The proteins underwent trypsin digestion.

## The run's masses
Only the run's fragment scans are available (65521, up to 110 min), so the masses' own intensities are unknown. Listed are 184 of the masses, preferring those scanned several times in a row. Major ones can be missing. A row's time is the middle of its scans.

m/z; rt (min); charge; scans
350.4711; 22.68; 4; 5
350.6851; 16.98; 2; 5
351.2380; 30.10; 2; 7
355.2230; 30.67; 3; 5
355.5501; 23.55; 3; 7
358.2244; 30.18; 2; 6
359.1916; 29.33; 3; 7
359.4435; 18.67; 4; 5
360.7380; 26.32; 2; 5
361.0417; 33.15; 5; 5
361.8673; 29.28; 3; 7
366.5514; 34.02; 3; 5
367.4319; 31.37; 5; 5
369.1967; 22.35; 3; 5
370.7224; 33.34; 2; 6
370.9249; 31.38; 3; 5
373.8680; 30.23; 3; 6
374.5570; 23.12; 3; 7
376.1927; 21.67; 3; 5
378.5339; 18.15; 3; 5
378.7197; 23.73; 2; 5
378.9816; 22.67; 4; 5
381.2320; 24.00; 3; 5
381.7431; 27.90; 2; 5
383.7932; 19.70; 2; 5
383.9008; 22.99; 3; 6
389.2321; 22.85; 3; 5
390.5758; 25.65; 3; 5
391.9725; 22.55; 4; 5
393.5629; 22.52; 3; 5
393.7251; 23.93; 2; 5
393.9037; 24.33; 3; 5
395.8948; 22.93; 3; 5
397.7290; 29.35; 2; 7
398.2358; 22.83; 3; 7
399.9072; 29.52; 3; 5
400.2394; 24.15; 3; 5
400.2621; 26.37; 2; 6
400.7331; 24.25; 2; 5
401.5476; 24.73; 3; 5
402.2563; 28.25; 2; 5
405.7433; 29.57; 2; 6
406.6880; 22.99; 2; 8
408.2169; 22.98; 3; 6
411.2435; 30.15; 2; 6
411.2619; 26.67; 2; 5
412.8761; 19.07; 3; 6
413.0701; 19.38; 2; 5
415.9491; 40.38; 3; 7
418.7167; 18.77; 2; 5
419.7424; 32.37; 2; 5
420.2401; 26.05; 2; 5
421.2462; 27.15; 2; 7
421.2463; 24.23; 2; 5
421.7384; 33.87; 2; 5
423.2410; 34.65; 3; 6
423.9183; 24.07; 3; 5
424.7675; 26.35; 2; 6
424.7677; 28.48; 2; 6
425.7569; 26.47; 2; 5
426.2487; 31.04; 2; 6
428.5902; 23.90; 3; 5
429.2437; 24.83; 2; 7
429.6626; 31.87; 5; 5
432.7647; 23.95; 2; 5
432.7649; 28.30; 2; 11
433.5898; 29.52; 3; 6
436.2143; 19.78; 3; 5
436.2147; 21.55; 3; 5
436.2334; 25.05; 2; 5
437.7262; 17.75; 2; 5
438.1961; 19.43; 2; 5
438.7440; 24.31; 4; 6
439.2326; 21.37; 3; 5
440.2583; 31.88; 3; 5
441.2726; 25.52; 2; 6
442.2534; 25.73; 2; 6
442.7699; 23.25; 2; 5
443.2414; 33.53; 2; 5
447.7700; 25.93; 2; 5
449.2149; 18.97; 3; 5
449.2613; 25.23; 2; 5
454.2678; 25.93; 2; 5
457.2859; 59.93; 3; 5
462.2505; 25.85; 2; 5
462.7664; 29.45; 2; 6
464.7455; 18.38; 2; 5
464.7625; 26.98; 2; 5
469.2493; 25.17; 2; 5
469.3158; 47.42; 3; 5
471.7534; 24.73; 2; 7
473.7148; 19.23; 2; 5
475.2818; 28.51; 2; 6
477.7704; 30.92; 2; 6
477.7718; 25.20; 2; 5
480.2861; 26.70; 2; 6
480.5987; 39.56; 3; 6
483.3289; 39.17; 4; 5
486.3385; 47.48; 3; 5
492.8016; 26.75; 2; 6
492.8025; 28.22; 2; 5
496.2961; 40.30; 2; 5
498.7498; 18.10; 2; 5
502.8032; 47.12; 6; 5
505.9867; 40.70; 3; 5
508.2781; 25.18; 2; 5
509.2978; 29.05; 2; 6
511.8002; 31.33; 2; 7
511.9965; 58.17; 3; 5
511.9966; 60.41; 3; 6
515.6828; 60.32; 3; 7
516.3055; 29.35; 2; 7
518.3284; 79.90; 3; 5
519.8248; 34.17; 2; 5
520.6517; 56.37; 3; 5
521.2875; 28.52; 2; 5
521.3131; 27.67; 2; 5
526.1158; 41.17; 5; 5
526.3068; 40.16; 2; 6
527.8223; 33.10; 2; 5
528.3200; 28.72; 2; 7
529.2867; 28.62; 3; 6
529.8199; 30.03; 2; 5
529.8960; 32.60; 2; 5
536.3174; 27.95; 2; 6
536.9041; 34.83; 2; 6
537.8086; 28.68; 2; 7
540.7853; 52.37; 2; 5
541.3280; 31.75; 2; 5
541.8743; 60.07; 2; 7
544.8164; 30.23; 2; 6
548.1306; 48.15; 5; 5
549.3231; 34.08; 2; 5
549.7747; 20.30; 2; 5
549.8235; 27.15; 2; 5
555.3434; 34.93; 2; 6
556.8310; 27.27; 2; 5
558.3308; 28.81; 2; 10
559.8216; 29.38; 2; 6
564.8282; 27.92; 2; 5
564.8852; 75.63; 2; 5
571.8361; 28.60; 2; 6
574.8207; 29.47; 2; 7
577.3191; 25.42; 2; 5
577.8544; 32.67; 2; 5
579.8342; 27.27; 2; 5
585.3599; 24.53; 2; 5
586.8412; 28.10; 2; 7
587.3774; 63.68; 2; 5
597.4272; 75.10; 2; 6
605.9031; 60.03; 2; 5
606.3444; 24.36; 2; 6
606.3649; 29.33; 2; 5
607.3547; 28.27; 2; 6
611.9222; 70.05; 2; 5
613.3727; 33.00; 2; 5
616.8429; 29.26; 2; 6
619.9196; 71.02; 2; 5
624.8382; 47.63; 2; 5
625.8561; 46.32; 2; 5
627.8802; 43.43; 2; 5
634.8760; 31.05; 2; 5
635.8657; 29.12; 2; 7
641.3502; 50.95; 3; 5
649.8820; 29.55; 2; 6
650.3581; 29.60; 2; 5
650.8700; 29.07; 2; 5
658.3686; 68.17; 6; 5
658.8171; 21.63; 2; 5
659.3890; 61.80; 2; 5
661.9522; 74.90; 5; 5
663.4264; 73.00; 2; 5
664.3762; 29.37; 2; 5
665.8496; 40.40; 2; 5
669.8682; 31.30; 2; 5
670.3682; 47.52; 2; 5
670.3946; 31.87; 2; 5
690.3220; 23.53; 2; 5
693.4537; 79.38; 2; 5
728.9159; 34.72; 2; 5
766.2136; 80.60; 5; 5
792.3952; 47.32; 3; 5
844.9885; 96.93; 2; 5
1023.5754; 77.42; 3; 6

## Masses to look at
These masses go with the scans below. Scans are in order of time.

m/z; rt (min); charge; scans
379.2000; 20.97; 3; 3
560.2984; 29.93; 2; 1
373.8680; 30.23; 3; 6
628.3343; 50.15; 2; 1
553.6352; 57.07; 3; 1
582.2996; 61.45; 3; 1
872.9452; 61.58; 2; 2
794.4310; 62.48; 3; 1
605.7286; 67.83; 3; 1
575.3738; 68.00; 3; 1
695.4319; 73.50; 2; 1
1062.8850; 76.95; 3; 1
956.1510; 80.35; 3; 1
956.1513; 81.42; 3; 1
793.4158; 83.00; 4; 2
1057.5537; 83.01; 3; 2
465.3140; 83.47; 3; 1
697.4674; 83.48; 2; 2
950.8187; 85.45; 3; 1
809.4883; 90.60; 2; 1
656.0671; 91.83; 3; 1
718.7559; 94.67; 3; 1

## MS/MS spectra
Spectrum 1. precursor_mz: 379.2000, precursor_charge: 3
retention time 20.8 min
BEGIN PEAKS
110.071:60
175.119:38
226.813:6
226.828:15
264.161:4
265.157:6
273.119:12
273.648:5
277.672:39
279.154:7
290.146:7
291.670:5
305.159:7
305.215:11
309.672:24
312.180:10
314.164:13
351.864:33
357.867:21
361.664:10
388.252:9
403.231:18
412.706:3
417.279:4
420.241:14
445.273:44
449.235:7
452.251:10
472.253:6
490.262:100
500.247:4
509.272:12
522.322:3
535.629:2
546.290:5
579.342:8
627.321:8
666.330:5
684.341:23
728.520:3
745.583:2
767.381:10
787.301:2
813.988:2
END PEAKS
Candidate: (+304.21)-M(+15.99)GHSIDR
Reliability: 99%
Interpreted peaks: 110.071: imm(H), 175.119: y1, 273.119: y2-NH3, 290.146: y2, 305.159: y5-H2O 2+, 305.215: tag ion, 314.164: y5 2+, 357.867: p-CH4SO 3+, 403.231: y3, 445.273: b2-CH4SO, 452.251: b1, 472.253: y4-H2O, 490.262: y4, 509.272: b2, 627.321: y5, 666.330: y6-H2O, 684.341: y6

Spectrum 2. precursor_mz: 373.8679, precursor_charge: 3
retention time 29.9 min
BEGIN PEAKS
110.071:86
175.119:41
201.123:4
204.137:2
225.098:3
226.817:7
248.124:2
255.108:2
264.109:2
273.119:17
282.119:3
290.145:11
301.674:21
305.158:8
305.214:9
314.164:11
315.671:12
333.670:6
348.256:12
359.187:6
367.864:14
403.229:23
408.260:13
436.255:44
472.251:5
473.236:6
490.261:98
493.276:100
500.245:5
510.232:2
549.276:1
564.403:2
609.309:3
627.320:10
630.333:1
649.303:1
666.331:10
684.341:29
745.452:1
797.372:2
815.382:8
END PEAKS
Relative to scan 1, the neutral mass is about 16.00 Da lighter. Recurring here: scan 1's y1, y2, y3, y4, y5, y5 2+ and y6. Moved by the same mass: scan 1's b1 to 436.255, b2 to 493.276.
Candidate: (+304.21)-MGHSIDR
Reliability: 99%
Interpreted peaks: 110.071: imm(H), 175.119: y1, 201.123: int SI, 225.098: int HS, 264.109: int GHS-H2O, 273.119: y2-NH3, 282.119: int GHS, 290.145: y2, 305.158: y5-H2O 2+, 305.214: tag ion, 314.164: y5 2+, 315.671: b3 2+, 333.670: y6-H2O 2+, 359.187: b4 2+, 367.864: p-H2O 3+, 403.229: y3, 408.260: a1, 436.255: b1, 472.251: y4-H2O, 490.261: y4, 493.276: b2, 609.309: y5-H2O, 627.320: y5, 630.333: b3, 666.331: y6-H2O, 684.341: y6

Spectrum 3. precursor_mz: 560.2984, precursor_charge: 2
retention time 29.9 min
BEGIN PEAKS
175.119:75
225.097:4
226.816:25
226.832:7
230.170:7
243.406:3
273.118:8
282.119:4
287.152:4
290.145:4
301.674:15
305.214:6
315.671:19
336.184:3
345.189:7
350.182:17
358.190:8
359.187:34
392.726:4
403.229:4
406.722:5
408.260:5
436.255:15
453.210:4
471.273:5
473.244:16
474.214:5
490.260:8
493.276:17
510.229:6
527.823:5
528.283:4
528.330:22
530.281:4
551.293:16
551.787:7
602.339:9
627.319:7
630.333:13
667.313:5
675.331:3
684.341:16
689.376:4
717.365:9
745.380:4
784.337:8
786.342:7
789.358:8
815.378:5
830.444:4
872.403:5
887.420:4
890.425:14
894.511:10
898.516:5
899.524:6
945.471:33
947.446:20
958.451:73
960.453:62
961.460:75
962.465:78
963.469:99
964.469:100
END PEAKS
Same neutral mass as scan 2, at another charge and at about the same time. The peaks in common include scan 2's b3, b4 2+, y1, y2, y3, y4, y5 and y6.
Candidate: (+304.21)-MGHSIDR
Reliability: 99%
Interpreted peaks: 175.119: y1, 273.118: y2-NH3, 282.119: int GHS, 290.145: y2, 305.214: tag ion, 350.182: b4-H2O 2+, 359.187: b4 2+, 403.229: y3, 406.722: b5-H2O 2+, 408.260: a1, 436.255: b1, 453.210: int HSID, 473.244: b6 2+, 490.260: y4, 493.276: b2, 551.293: p-H2O 2+, 551.787: p-NH3 2+, 602.339: a3, 627.319: y5, 630.333: b3, 667.313: y6-NH3, 684.341: y6, 689.376: a4, 717.365: b4, 830.444: b5, 945.471: b6

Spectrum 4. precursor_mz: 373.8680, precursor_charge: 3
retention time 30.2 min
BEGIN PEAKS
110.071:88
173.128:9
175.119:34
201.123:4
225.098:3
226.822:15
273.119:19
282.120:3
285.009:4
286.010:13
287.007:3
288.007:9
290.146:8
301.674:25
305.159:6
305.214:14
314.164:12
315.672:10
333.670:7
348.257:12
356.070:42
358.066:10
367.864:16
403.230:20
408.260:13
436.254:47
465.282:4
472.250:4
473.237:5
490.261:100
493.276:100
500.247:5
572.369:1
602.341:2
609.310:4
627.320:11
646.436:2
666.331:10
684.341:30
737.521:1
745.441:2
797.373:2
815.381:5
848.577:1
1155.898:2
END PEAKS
The same neutral mass as scan 3, at another charge and at about the same time. The peaks in common include scan 3's b1, b2, y1, y2, y3, y4, y5 and y6.
Candidate: (+304.21)-MGHSIDR
Reliability: 99%
Interpreted peaks: 110.071: imm(H), 173.128: int SI-CO, 175.119: y1, 201.123: int SI, 225.098: int HS, 273.119: y2-NH3, 282.120: int GHS, 290.146: y2, 305.159: y5-H2O 2+, 305.214: tag ion, 314.164: y5 2+, 315.672: b3 2+, 333.670: y6-H2O 2+, 367.864: p-H2O 3+, 403.230: y3, 408.260: a1, 436.254: b1, 465.282: a2, 472.250: y4-H2O, 490.261: y4, 493.276: b2, 602.341: a3, 609.310: y5-H2O, 627.320: y5, 666.331: y6-H2O, 684.341: y6

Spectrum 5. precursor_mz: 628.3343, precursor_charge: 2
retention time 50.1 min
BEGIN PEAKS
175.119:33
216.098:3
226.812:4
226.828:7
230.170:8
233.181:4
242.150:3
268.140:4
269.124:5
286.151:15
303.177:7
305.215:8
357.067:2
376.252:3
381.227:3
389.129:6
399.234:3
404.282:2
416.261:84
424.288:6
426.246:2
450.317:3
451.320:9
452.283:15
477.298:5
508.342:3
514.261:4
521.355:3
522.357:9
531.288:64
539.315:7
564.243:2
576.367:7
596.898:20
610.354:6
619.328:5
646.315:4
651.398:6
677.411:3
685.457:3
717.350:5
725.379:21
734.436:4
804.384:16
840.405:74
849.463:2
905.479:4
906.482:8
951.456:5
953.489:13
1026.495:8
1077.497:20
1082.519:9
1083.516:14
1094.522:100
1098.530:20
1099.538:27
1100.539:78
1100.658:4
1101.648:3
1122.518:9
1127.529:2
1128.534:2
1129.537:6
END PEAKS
Candidate: (+304.21)-FSADDIQR
Reliability: 99%
Interpreted peaks: 175.119: y1, 242.150: int IQ, 286.151: y2-NH3, 303.177: y2, 305.215: tag ion, 389.129: int SADD, 399.234: y3-NH3, 416.261: y3, 424.288: a1, 452.283: b1, 514.261: y4-NH3, 531.288: y4, 539.315: b2, 610.354: b3, 619.328: p-H2O 2+, 646.315: y5, 717.350: y6, 725.379: b4, 804.384: y7, 840.405: b5, 953.489: b6
Apparently also in the isolation window: (+304.21)-ATVTGDGLSQEAK(+304.21) (3+, m/z 629.02): 451.320: y1, 477.298: b2, 522.357: y2, 576.367: b3, 651.398: y3, 677.411: b4, 734.436: b5, 849.463: b6, 906.482: b7

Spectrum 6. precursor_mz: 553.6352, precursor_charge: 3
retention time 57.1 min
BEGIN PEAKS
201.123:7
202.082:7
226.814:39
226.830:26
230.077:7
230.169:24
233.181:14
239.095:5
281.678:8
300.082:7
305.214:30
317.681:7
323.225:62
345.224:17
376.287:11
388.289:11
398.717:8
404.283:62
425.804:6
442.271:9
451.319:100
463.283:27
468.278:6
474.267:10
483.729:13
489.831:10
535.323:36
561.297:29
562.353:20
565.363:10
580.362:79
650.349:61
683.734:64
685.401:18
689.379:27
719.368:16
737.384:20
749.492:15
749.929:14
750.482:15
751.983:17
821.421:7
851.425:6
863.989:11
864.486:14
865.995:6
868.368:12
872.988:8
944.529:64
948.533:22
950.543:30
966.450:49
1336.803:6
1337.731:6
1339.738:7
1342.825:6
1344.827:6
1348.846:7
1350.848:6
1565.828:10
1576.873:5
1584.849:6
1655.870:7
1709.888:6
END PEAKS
Candidate: (+304.21)-VMDSNDLEK(+304.21)
Reliability: 99%
Interpreted peaks: 281.678: y2-H2O 2+, 305.214: tag ion, 376.287: a1, 404.283: b1, 451.319: y1, 535.323: b2, 562.353: y2-H2O, 580.362: y2, 650.349: b3, 719.368: b4-H2O, 737.384: b4, 851.425: b5, 966.450: b6

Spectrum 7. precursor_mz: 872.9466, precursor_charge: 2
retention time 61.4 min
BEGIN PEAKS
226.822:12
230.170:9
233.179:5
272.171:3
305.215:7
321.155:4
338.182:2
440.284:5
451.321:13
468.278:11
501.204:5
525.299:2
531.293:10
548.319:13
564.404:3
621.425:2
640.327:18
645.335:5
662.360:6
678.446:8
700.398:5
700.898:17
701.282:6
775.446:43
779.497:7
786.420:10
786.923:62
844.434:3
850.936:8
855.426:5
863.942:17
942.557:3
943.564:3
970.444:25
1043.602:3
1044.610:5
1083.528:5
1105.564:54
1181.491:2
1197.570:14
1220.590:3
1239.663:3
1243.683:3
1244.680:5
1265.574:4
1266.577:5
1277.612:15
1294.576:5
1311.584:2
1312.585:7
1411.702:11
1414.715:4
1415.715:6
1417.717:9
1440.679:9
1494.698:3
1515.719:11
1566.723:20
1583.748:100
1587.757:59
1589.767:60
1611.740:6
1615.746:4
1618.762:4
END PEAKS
Candidate: (+304.21)-YGDGGTDINPLYR
Reliability: 99%
Interpreted peaks: 305.215: tag ion, 321.155: y2-NH3, 338.182: y2, 440.284: a1, 468.278: b1, 525.299: b2, 531.293: y4-NH3, 548.319: y4, 640.327: b3, 645.335: y5-NH3, 662.360: y5, 775.446: y6, 863.942: p-H2O 2+, 970.444: b7, 1083.528: b8, 1105.564: y10, 1197.570: b9, 1220.590: y11, 1277.612: y12

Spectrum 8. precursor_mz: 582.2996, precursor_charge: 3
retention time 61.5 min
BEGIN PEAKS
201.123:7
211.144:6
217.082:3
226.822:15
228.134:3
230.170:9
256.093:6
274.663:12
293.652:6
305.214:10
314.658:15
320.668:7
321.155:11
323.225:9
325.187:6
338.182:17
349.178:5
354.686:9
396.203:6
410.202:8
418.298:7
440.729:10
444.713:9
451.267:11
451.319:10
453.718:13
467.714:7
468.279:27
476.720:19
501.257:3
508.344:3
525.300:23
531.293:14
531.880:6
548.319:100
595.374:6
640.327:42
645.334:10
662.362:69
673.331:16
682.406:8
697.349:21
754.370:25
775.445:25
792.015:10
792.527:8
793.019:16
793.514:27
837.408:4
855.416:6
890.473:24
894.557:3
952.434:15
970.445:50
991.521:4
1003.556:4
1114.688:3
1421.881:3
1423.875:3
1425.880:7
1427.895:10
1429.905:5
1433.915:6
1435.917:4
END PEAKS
The same neutral mass as scan 7, in a different charge state and at about the same time. Shared peaks include scan 7's b1, b2, b3, b7, y2, y4, y5 and y6.
Candidate: (+304.21)-YGDGGTDINPLYR
Reliability: 99%
Interpreted peaks: 211.144: int PL, 217.082: int TD, 228.134: int IN, 274.663: y4 2+, 305.214: tag ion, 321.155: y2-NH3, 325.187: int INP, 338.182: y2, 451.267: y3, 468.279: b1, 525.300: b2, 531.293: y4-NH3, 548.319: y4, 640.327: b3, 645.334: y5-NH3, 662.362: y5, 697.349: b4, 754.370: b5, 775.445: y6, 837.408: b6-H2O, 855.416: b6, 890.473: y7, 952.434: b7-H2O, 970.445: b7, 991.521: y8

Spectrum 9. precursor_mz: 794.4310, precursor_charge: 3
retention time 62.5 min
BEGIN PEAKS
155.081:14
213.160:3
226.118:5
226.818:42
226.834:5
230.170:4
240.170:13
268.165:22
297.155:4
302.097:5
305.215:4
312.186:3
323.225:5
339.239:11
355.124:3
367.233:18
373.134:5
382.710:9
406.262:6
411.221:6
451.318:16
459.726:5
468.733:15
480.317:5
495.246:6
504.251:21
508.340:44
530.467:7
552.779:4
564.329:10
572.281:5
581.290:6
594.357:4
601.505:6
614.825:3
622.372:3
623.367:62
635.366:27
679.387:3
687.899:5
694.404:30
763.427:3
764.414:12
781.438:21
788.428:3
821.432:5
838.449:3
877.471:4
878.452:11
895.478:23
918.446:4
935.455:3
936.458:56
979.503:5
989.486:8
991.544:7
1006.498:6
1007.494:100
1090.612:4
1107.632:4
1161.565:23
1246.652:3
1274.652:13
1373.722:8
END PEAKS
Candidate: (+304.21)-TGTAEGDAPGLVLNSAN(+0.98)GK(+304.21)
Reliability: 99%
Interpreted peaks: 155.081: int PG, 213.160: int LV, 226.118: int APG, 268.165: int PGL, 302.097: int EGD, 305.215: tag ion, 312.186: y3 2+, 367.233: int PGLV, 373.134: int AEGD, 382.710: y5-NH3 2+, 406.262: b1, 451.318: y1, 480.317: int PGLVL, 508.340: y2, 564.329: b3, 594.357: int PGLVLN, 623.367: y3, 635.366: b4, 679.387: y11-NH3 2+, 687.899: y11 2+, 694.404: y4, 763.427: y5-H2O, 764.414: b5, 781.438: y5, 788.428: p-H2O 3+, 821.432: b6, 877.471: y6-H2O, 878.452: y6-NH3, 895.478: y6, 918.446: b7-H2O, 936.458: b7, 979.503: y18-H2O 2+, 989.486: b8-H2O, 991.544: y7-NH3, 1007.494: b8, 1090.612: y8-NH3, 1107.632: y8, 1161.565: b10, 1246.652: a11, 1274.652: b11, 1373.722: b12

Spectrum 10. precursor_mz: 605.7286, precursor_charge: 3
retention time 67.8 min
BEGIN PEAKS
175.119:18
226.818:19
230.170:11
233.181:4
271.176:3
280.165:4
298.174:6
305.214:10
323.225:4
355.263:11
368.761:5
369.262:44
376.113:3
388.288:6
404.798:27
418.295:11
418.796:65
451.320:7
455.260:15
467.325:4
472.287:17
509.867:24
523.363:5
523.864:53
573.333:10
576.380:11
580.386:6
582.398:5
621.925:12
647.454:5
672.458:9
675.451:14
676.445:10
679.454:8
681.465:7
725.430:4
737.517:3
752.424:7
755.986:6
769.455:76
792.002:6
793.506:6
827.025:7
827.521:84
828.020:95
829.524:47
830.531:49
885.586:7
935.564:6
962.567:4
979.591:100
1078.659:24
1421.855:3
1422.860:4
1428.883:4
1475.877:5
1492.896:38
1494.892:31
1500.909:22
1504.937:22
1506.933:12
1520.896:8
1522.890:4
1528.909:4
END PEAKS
Candidate: (+304.21)-K(+304.21)VPLPVTPSLR
Reliability: 99%
Interpreted peaks: 175.119: y1, 271.176: y2-NH3, 280.165: int PVT-H2O, 298.174: int PVT, 305.214: tag ion, 369.262: b1 2+, 418.796: b2 2+, 455.260: y4-NH3, 467.325: b3 2+, 472.287: y4, 523.864: b4 2+, 573.333: y5, 621.925: b6 2+, 737.517: b1, 752.424: y7-NH3, 769.455: y7, 962.567: y9-NH3, 979.591: y9, 1078.659: y10

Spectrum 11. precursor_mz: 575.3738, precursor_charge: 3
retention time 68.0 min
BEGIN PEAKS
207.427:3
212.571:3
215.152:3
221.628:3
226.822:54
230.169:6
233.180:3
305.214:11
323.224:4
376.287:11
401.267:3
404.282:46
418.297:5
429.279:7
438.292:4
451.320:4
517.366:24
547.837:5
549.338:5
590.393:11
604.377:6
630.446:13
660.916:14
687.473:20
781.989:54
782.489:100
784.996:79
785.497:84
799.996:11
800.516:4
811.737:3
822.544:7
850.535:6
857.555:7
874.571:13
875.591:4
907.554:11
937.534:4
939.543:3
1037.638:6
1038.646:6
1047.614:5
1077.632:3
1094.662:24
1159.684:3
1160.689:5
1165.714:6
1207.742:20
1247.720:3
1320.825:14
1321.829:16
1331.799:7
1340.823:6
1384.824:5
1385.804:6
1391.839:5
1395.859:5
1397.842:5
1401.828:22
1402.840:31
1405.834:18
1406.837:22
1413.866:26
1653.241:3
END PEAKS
Candidate: (+304.21)-VILGYGPIK(+304.21)R
Reliability: 99%
Interpreted peaks: 305.214: tag ion, 376.287: a1, 404.282: b1, 429.279: y5-NH3 2+, 517.366: b2, 547.837: y7 2+, 590.393: y2-NH3, 604.377: y8 2+, 630.446: b3, 660.916: y9 2+, 687.473: b4, 822.544: a5, 850.535: b5, 857.555: y5-NH3, 874.571: y5, 907.554: b6, 1037.638: y6, 1038.646: y6 13C, 1077.632: y7-NH3, 1094.662: y7, 1207.742: y8, 1320.825: y9, 1321.829: y9 13C

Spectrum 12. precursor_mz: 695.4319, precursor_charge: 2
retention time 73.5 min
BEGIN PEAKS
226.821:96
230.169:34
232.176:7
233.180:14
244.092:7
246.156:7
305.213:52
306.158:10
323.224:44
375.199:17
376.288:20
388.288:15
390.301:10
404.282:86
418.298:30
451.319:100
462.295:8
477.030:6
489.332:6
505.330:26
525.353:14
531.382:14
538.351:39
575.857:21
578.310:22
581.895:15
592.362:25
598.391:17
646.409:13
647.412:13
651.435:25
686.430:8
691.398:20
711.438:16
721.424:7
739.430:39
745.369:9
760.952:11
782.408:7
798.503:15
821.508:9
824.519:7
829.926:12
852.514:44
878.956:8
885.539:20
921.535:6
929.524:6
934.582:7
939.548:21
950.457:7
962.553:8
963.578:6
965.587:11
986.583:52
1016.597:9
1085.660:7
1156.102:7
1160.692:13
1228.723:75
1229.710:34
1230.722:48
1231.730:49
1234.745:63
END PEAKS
Candidate: (+304.21)-VTSFLSK(+304.21)
Reliability: 99%
Interpreted peaks: 305.213: tag ion, 376.288: a1, 404.282: b1, 451.319: y1, 505.330: b2, 538.351: y2, 592.362: b3, 651.435: y3, 686.430: p-H2O 2+, 711.438: a4, 721.424: b4-H2O, 739.430: b4, 798.503: y4, 824.519: a5, 852.514: b5, 885.539: y5, 921.535: b6-H2O, 939.548: b6, 986.583: y6

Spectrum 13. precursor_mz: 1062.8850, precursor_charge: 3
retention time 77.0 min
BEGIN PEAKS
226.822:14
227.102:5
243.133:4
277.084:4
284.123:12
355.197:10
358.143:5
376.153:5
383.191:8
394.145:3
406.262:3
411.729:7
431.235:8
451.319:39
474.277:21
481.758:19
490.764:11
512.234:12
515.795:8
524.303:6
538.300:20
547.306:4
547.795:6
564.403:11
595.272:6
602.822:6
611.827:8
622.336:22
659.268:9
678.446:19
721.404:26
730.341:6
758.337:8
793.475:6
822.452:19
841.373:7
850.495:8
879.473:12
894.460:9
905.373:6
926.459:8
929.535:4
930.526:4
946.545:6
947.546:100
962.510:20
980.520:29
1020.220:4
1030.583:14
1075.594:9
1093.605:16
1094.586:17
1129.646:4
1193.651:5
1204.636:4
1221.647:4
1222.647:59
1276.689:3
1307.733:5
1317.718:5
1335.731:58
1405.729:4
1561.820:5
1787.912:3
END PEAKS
Candidate: (+304.21)-TTDVTGTIELPEGVEM(+15.99)VM(+15.99)PGDNIK(+304.21)
Reliability: 99%
Interpreted peaks: 227.102: int PE, 243.133: int IE, 277.084: int EM(+15.99), 284.123: int PEG, 358.143: int VEM(+15.99)-H2O, 376.153: int VEM(+15.99), 383.191: int PEGV, 394.145: int M(+15.99)VM(+15.99), 406.262: b1, 451.319: y1, 474.277: y6 2+, 512.234: int PEGVE, 515.795: y7-CH4SO 2+, 547.795: y7 2+, 564.403: y2, 622.336: b3, 659.268: int PEGVEM(+15.99), 678.446: y3, 721.404: b4, 793.475: y4, 822.452: b5, 850.495: y5, 879.473: b6, 894.460: y14-CH4SO 2+, 926.459: y14 2+, 929.535: y6-H2O, 930.526: y6-NH3, 947.546: y6, 962.510: b7-H2O, 980.520: b7, 1030.583: y7-CH4SO, 1075.594: b8-H2O, 1093.605: b8, 1094.586: y7, 1129.646: y8-CH4SO, 1193.651: y8, 1204.636: b9-H2O, 1222.647: b9, 1276.689: y9-CH4SO, 1307.733: a10, 1317.718: b10-H2O, 1335.731: b10, 1405.729: y10-CH4SO, 1561.820: b12, 1787.912: y14-CH4SO

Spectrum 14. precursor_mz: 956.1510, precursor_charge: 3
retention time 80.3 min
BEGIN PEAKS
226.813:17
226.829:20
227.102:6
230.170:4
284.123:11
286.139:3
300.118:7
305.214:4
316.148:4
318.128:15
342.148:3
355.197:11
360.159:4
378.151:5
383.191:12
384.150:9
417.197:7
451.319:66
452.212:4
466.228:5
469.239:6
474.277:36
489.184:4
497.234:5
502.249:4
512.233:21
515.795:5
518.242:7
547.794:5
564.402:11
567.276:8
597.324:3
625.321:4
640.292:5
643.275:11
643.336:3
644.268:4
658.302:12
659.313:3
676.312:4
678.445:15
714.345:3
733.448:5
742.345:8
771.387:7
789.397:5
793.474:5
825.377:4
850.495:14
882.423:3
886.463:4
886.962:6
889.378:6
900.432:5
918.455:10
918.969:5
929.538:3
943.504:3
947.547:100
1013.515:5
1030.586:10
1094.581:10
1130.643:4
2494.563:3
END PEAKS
Against scan 13, the neutral mass is about 320.20 Da lighter. Recurring here: scan 13's y2, y3, y4, y5, y6, y6 2+, y7 and y7 2+.
Candidate: TTDVTGTIELPEGVEMVM(+15.99)PGDNIK(+304.21)
Reliability: 99%
Interpreted peaks: 227.102: int PE, 284.123: int PEG, 286.139: int EGV, 300.118: b3-H2O, 305.214: tag ion, 316.148: int TDV, 318.128: b3, 342.148: int VEM-H2O, 360.159: int VEM, 378.151: int MVM(+15.99), 383.191: int PEGV, 384.150: int PGDN, 417.197: b4, 451.319: y1, 474.277: y6 2+, 497.234: int PGDNI, 512.233: int PEGVE, 515.795: y7-CH4SO 2+, 518.242: b5, 547.794: y7 2+, 564.402: y2, 597.324: y8 2+, 643.275: int PEGVEM, 658.302: b7-H2O, 676.312: b7, 678.445: y3, 771.387: b8-H2O, 789.397: b8, 793.474: y4, 850.495: y5, 900.432: b9-H2O, 929.538: y6-H2O, 947.547: y6, 1013.515: b10-H2O, 1030.586: y7-CH4SO, 1094.581: y7

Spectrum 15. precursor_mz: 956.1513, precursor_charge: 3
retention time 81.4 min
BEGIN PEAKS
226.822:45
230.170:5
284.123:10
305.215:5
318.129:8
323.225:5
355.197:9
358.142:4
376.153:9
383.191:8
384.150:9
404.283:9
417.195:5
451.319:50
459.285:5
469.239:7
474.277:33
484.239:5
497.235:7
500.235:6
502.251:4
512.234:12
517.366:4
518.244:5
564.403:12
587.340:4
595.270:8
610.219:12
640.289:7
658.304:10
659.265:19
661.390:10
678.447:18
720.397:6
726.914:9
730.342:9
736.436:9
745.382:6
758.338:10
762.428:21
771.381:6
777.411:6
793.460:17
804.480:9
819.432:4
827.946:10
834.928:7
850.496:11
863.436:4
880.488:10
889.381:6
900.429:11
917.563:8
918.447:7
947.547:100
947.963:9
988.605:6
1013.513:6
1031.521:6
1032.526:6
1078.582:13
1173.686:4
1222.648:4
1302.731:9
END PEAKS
Same precursor as scan 14. A modification may sit on another residue here, which would move the fragments between the two sites. The peaks in common include scan 14's b4, b5, y1, y2, y3, y5, y6 and y6 2+.
Candidate: TTDVTGTIELPEGVEM(+15.99)VMPGDNIK(+304.21)
Reliability: 90%
Interpreted peaks: 284.123: int PEG, 305.215: tag ion, 318.129: b3, 358.142: int VEM(+15.99)-H2O, 376.153: int VEM(+15.99), 383.191: int PEGV, 384.150: int PGDN, 417.195: b4, 451.319: y1, 474.277: y6 2+, 497.235: int PGDNI, 500.235: b5-H2O, 512.234: int PEGVE, 518.244: b5, 564.403: y2, 658.304: b7-H2O, 659.265: int PEGVEM(+15.99), 678.447: y3, 771.381: b8-H2O, 850.496: y5, 900.429: b9-H2O, 918.447: b9, 947.547: y6, 1013.513: b10-H2O, 1031.521: b10, 1032.526: b10 13C, 1078.582: y7

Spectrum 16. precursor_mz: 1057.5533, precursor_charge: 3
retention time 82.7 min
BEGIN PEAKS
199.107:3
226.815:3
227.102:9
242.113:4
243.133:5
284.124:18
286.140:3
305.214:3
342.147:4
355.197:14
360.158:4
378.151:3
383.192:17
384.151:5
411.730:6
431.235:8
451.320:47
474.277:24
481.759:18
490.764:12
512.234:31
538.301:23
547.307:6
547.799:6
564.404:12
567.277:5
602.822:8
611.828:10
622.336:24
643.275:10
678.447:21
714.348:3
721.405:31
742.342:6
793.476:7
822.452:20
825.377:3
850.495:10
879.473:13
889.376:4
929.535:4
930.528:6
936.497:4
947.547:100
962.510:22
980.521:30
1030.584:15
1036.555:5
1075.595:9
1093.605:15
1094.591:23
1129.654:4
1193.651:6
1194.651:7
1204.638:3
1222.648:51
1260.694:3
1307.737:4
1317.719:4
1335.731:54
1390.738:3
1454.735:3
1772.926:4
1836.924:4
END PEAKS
Relative to scan 13, this peptide measures about 16.00 Da lighter. Recurring here: that scan's y3, y4, y5, y6, y6 2+, y7, y7 2+ and y8.
Candidate: (+304.21)-TTDVTGTIELPEGVEMVM(+15.99)PGDNIK(+304.21)
Reliability: 99%
Interpreted peaks: 199.107: int PE-CO, 227.102: int PE, 243.133: int IE, 284.124: int PEG, 286.140: int EGV, 305.214: tag ion, 342.147: int VEM-H2O, 360.158: int VEM, 378.151: int MVM(+15.99), 383.192: int PEGV, 384.151: int PGDN, 451.320: y1, 474.277: y6 2+, 512.234: int PEGVE, 547.799: y7 2+, 564.404: y2, 622.336: b3, 643.275: int PEGVEM, 678.447: y3, 721.405: b4, 793.476: y4, 822.452: b5, 850.495: y5, 879.473: b6, 929.535: y6-H2O, 930.528: y6-NH3, 947.547: y6, 962.510: b7-H2O, 980.521: b7, 1030.584: y7-CH4SO, 1075.595: b8-H2O, 1093.605: b8, 1094.591: y7, 1129.654: y8-CH4SO, 1193.651: y8, 1194.651: a9, 1204.638: b9-H2O, 1222.648: b9, 1260.694: y9-CH4SO, 1307.737: a10, 1317.719: b10-H2O, 1335.731: b10

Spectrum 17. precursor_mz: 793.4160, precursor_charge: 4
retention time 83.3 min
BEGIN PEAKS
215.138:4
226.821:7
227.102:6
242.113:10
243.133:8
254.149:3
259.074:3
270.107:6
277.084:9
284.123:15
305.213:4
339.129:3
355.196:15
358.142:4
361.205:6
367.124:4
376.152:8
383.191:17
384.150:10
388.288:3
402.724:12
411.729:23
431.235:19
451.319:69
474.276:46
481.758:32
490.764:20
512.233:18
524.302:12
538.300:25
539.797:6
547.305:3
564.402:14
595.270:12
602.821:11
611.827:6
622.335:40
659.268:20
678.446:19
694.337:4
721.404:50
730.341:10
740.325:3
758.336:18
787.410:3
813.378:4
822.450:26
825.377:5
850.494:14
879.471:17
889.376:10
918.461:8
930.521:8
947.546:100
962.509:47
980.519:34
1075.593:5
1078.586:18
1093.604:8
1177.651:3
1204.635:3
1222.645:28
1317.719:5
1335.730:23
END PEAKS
The same neutral mass as scan 16, in a different charge state. A modification may sit on another residue here, which would move the fragments between the two sites. Recurring here: scan 16's b9, b10, y1, y2, y3, y5, y6 and y6 2+.
Candidate: (+304.21)-TTDVTGTIELPEGVEM(+15.99)VMPGDNIK(+304.21)
Reliability: 99%
Interpreted peaks: 215.138: int TI, 227.102: int PE, 243.133: int IE, 259.074: int EM(+15.99)-H2O, 270.107: int PGD, 277.084: int EM(+15.99), 284.123: int PEG, 305.213: tag ion, 358.142: int VEM(+15.99)-H2O, 376.152: int VEM(+15.99), 383.191: int PEGV, 384.150: int PGDN, 451.319: y1, 474.276: y6 2+, 512.233: int PEGVE, 539.797: y7 2+, 564.402: y2, 622.335: b3, 659.268: int PEGVEM(+15.99), 678.446: y3, 721.404: b4, 822.450: b5, 850.494: y5, 879.471: b6, 918.461: y14 2+, 930.521: y6-NH3, 947.546: y6, 962.509: b7-H2O, 980.519: b7, 1075.593: b8-H2O, 1078.586: y7, 1093.604: b8, 1177.651: y8, 1204.635: b9-H2O, 1222.645: b9, 1317.719: b10-H2O, 1335.730: b10

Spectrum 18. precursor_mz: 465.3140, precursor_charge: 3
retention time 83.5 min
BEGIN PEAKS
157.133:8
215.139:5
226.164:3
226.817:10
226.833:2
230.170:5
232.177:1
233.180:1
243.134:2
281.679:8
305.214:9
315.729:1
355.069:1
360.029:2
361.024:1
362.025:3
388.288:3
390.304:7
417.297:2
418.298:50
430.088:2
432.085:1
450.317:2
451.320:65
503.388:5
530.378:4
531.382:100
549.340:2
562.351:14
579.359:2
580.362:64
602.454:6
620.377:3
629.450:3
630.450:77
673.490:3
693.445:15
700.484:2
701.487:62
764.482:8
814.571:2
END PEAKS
Candidate: (+304.21)-LLVALEK(+304.21)
Reliability: 90%
Interpreted peaks: 215.139: int LE-CO, 226.164: y1 2+, 243.134: int LE, 281.679: y2-H2O 2+, 305.214: tag ion, 390.304: a1, 418.298: b1, 451.320: y1, 503.388: a2, 531.382: b2, 562.351: y2-H2O, 580.362: y2, 602.454: a3, 630.450: b3, 673.490: a4, 693.445: y3, 701.487: b4, 764.482: y4, 814.571: b5

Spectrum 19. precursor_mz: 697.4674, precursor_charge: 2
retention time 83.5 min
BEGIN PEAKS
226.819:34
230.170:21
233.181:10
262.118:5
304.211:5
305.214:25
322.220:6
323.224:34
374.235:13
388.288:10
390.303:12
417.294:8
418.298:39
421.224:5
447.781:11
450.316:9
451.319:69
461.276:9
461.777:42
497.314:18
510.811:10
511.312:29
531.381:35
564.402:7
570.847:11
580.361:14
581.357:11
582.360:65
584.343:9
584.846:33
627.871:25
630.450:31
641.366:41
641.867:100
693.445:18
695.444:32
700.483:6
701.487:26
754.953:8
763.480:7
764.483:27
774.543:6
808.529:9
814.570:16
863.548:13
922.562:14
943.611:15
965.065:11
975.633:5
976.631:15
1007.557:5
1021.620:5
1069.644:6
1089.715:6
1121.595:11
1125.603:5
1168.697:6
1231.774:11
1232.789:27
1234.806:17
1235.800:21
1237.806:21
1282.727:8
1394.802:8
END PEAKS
The same neutral mass as scan 18, in a different charge state and at about the same time. Recurring here: that scan's b2, b3, b4, b5, y1, y2, y3 and y4.
Candidate: (+304.21)-LLVALEK(+304.21)
Reliability: 90%
Interpreted peaks: 305.214: tag ion, 374.235: y4-NH3 2+, 390.303: a1, 418.298: b1, 451.319: y1, 531.381: b2, 580.361: y2, 630.450: b3, 693.445: y3, 701.487: b4, 764.483: y4, 814.570: b5, 863.548: y5, 943.611: b6, 976.631: y6

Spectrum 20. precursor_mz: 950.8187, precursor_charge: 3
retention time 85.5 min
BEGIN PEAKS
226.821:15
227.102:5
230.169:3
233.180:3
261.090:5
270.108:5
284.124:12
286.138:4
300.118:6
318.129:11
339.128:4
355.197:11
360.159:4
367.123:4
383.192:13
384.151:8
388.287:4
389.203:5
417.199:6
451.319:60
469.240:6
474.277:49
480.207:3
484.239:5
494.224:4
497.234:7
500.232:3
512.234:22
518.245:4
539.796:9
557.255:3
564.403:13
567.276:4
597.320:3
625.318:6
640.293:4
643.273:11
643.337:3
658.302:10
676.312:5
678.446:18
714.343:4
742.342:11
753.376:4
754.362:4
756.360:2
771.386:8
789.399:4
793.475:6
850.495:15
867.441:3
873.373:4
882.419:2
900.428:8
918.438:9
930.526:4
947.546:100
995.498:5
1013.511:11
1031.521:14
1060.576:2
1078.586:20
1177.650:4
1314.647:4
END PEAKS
Compared with scan 14, the neutral mass is about 16.00 Da lighter. Shared peaks include scan 14's b8, y1, y2, y3, y4, y5, y6 and y6 2+. Moved by the same mass, divided by the ion's charge: scan 14's y7 to 1078.586, y7 2+ to 539.796.
Candidate: TTDVTGTIELPEGVEMVMPGDNIK(+304.21)
Reliability: 99%
Interpreted peaks: 227.102: int PE, 261.090: int EM, 270.108: int PGD, 284.124: int PEG, 286.138: int EGV, 300.118: b3-H2O, 318.129: b3, 360.159: int VEM, 383.192: int PEGV, 384.151: int PGDN, 389.203: a4, 417.199: b4, 451.319: y1, 474.277: y6 2+, 497.234: int PGDNI, 500.232: b5-H2O, 512.234: int PEGVE, 518.245: b5, 539.796: y7 2+, 557.255: b6-H2O, 564.403: y2, 643.273: int PEGVEM, 658.302: b7-H2O, 676.312: b7, 678.446: y3, 771.386: b8-H2O, 789.399: b8, 793.475: y4, 850.495: y5, 900.428: b9-H2O, 918.438: b9, 930.526: y6-NH3, 947.546: y6, 1013.511: b10-H2O, 1031.521: b10, 1060.576: y7-H2O, 1078.586: y7, 1177.650: y8, 1314.647: b13

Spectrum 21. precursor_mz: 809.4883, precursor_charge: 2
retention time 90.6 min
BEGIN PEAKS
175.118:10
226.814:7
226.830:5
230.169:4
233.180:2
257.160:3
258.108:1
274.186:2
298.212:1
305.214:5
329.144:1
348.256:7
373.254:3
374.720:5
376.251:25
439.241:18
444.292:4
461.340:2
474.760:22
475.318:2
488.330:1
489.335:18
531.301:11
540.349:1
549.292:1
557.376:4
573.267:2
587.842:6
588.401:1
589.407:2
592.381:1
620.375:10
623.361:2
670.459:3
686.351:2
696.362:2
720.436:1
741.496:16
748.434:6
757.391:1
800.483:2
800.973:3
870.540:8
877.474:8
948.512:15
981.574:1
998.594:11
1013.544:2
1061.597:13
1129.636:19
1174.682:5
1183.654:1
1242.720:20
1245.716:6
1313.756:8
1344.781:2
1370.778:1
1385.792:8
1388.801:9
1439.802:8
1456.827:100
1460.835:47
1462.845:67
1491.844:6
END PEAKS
Candidate: (+304.21)-ALMQEALLAVVR
Reliability: 99%
Interpreted peaks: 175.118: y1, 257.160: y2-NH3, 274.186: y2, 298.212: int ALL, 305.214: tag ion, 329.144: int QEA, 348.256: a1, 373.254: y3, 376.251: b1, 444.292: y4, 461.340: a2, 489.335: b2, 540.349: y5-NH3, 557.376: y5, 592.381: a3, 620.375: b3, 670.459: y6, 720.436: a4, 741.496: y7, 748.434: b4, 800.483: p-H2O 2+, 800.973: p-NH3 2+, 870.540: y8, 877.474: b5, 948.512: b6, 981.574: y9-NH3, 998.594: y9, 1061.597: b7, 1129.636: y10, 1174.682: b8, 1242.720: y11, 1245.716: b9, 1344.781: b10

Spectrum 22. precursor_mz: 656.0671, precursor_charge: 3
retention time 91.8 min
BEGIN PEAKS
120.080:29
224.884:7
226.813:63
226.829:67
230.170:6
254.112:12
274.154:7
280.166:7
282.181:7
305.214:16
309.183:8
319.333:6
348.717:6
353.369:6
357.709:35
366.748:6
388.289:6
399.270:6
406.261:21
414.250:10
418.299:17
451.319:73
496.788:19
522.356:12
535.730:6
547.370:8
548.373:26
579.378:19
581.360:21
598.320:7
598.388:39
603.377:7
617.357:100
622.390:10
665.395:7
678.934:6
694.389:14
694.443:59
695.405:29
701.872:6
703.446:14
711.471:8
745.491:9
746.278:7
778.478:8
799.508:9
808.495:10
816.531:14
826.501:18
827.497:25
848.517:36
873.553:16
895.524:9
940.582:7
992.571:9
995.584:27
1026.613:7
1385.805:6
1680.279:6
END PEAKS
Candidate: (+304.21)-TPNPLISLDLFK(+304.21)
Reliability: 99%
Interpreted peaks: 120.080: imm(F), 305.214: tag ion, 406.261: b1, 451.319: y1, 581.360: y2-NH3, 598.388: y2, 617.357: b3, 694.443: y3-NH3, 711.471: y3, 808.495: y4-H2O, 826.501: y4, 827.497: b5, 940.582: b6, 1026.613: y6

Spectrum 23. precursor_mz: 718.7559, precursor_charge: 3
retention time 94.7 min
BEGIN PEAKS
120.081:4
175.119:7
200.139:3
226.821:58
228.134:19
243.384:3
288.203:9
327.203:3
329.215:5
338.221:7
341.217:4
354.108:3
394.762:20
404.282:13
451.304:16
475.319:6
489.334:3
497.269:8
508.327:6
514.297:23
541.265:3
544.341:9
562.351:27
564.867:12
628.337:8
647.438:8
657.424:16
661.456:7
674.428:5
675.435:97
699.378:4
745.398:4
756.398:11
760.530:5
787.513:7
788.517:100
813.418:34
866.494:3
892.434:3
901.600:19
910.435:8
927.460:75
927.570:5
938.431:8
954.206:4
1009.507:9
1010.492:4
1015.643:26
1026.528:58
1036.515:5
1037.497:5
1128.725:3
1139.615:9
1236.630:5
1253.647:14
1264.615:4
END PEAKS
Candidate: (+304.21)-VASLIINIVNGGANPELR
Reliability: 99%
Interpreted peaks: 175.119: y1, 200.139: int IN-CO, 228.134: int IN, 288.203: y2, 327.203: int NIV, 341.217: int IIN, 404.282: b1, 475.319: b2, 497.269: y4-NH3, 514.297: y4, 544.341: b3-H2O, 562.351: b3, 628.337: y5, 647.438: a4, 657.424: b4-H2O, 675.435: b4, 699.378: y6, 756.398: y7, 788.517: b5, 813.418: y8, 901.600: b6, 910.435: y9-NH3, 927.460: y9, 1009.507: y10-NH3, 1015.643: b7, 1026.528: y10, 1128.725: b8, 1139.615: y11, 1236.630: y12-NH3, 1253.647: y12

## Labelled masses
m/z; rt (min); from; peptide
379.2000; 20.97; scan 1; (+304.21)-M(+15.99)GHSIDR
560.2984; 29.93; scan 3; (+304.21)-MGHSIDR
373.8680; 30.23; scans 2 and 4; (+304.21)-MGHSIDR
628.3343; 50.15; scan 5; (+304.21)-FSADDIQR
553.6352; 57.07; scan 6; (+304.21)-VMDSNDLEK(+304.21)
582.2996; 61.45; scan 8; (+304.21)-YGDGGTDINPLYR
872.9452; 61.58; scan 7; (+304.21)-YGDGGTDINPLYR
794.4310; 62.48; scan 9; (+304.21)-TGTAEGDAPGLVLNSAN(+0.98)GK(+304.21)
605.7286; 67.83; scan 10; (+304.21)-K(+304.21)VPLPVTPSLR
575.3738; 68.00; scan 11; (+304.21)-VILGYGPIK(+304.21)R
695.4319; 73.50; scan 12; (+304.21)-VTSFLSK(+304.21)
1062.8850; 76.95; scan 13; (+304.21)-TTDVTGTIELPEGVEM(+15.99)VM(+15.99)PGDNIK(+304.21)
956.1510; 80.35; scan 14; TTDVTGTIELPEGVEMVM(+15.99)PGDNIK(+304.21)
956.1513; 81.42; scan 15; TTDVTGTIELPEGVEM(+15.99)VMPGDNIK(+304.21)
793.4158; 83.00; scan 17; (+304.21)-TTDVTGTIELPEGVEM(+15.99)VMPGDNIK(+304.21)
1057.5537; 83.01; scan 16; (+304.21)-TTDVTGTIELPEGVEMVM(+15.99)PGDNIK(+304.21)
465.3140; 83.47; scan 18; (+304.21)-LLVALEK(+304.21)
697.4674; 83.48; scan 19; (+304.21)-LLVALEK(+304.21)
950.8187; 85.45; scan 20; TTDVTGTIELPEGVEMVMPGDNIK(+304.21)
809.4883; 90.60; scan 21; (+304.21)-ALMQEALLAVVR
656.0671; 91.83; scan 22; (+304.21)-TPNPLISLDLFK(+304.21)
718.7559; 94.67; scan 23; (+304.21)-VASLIINIVNGGANPELR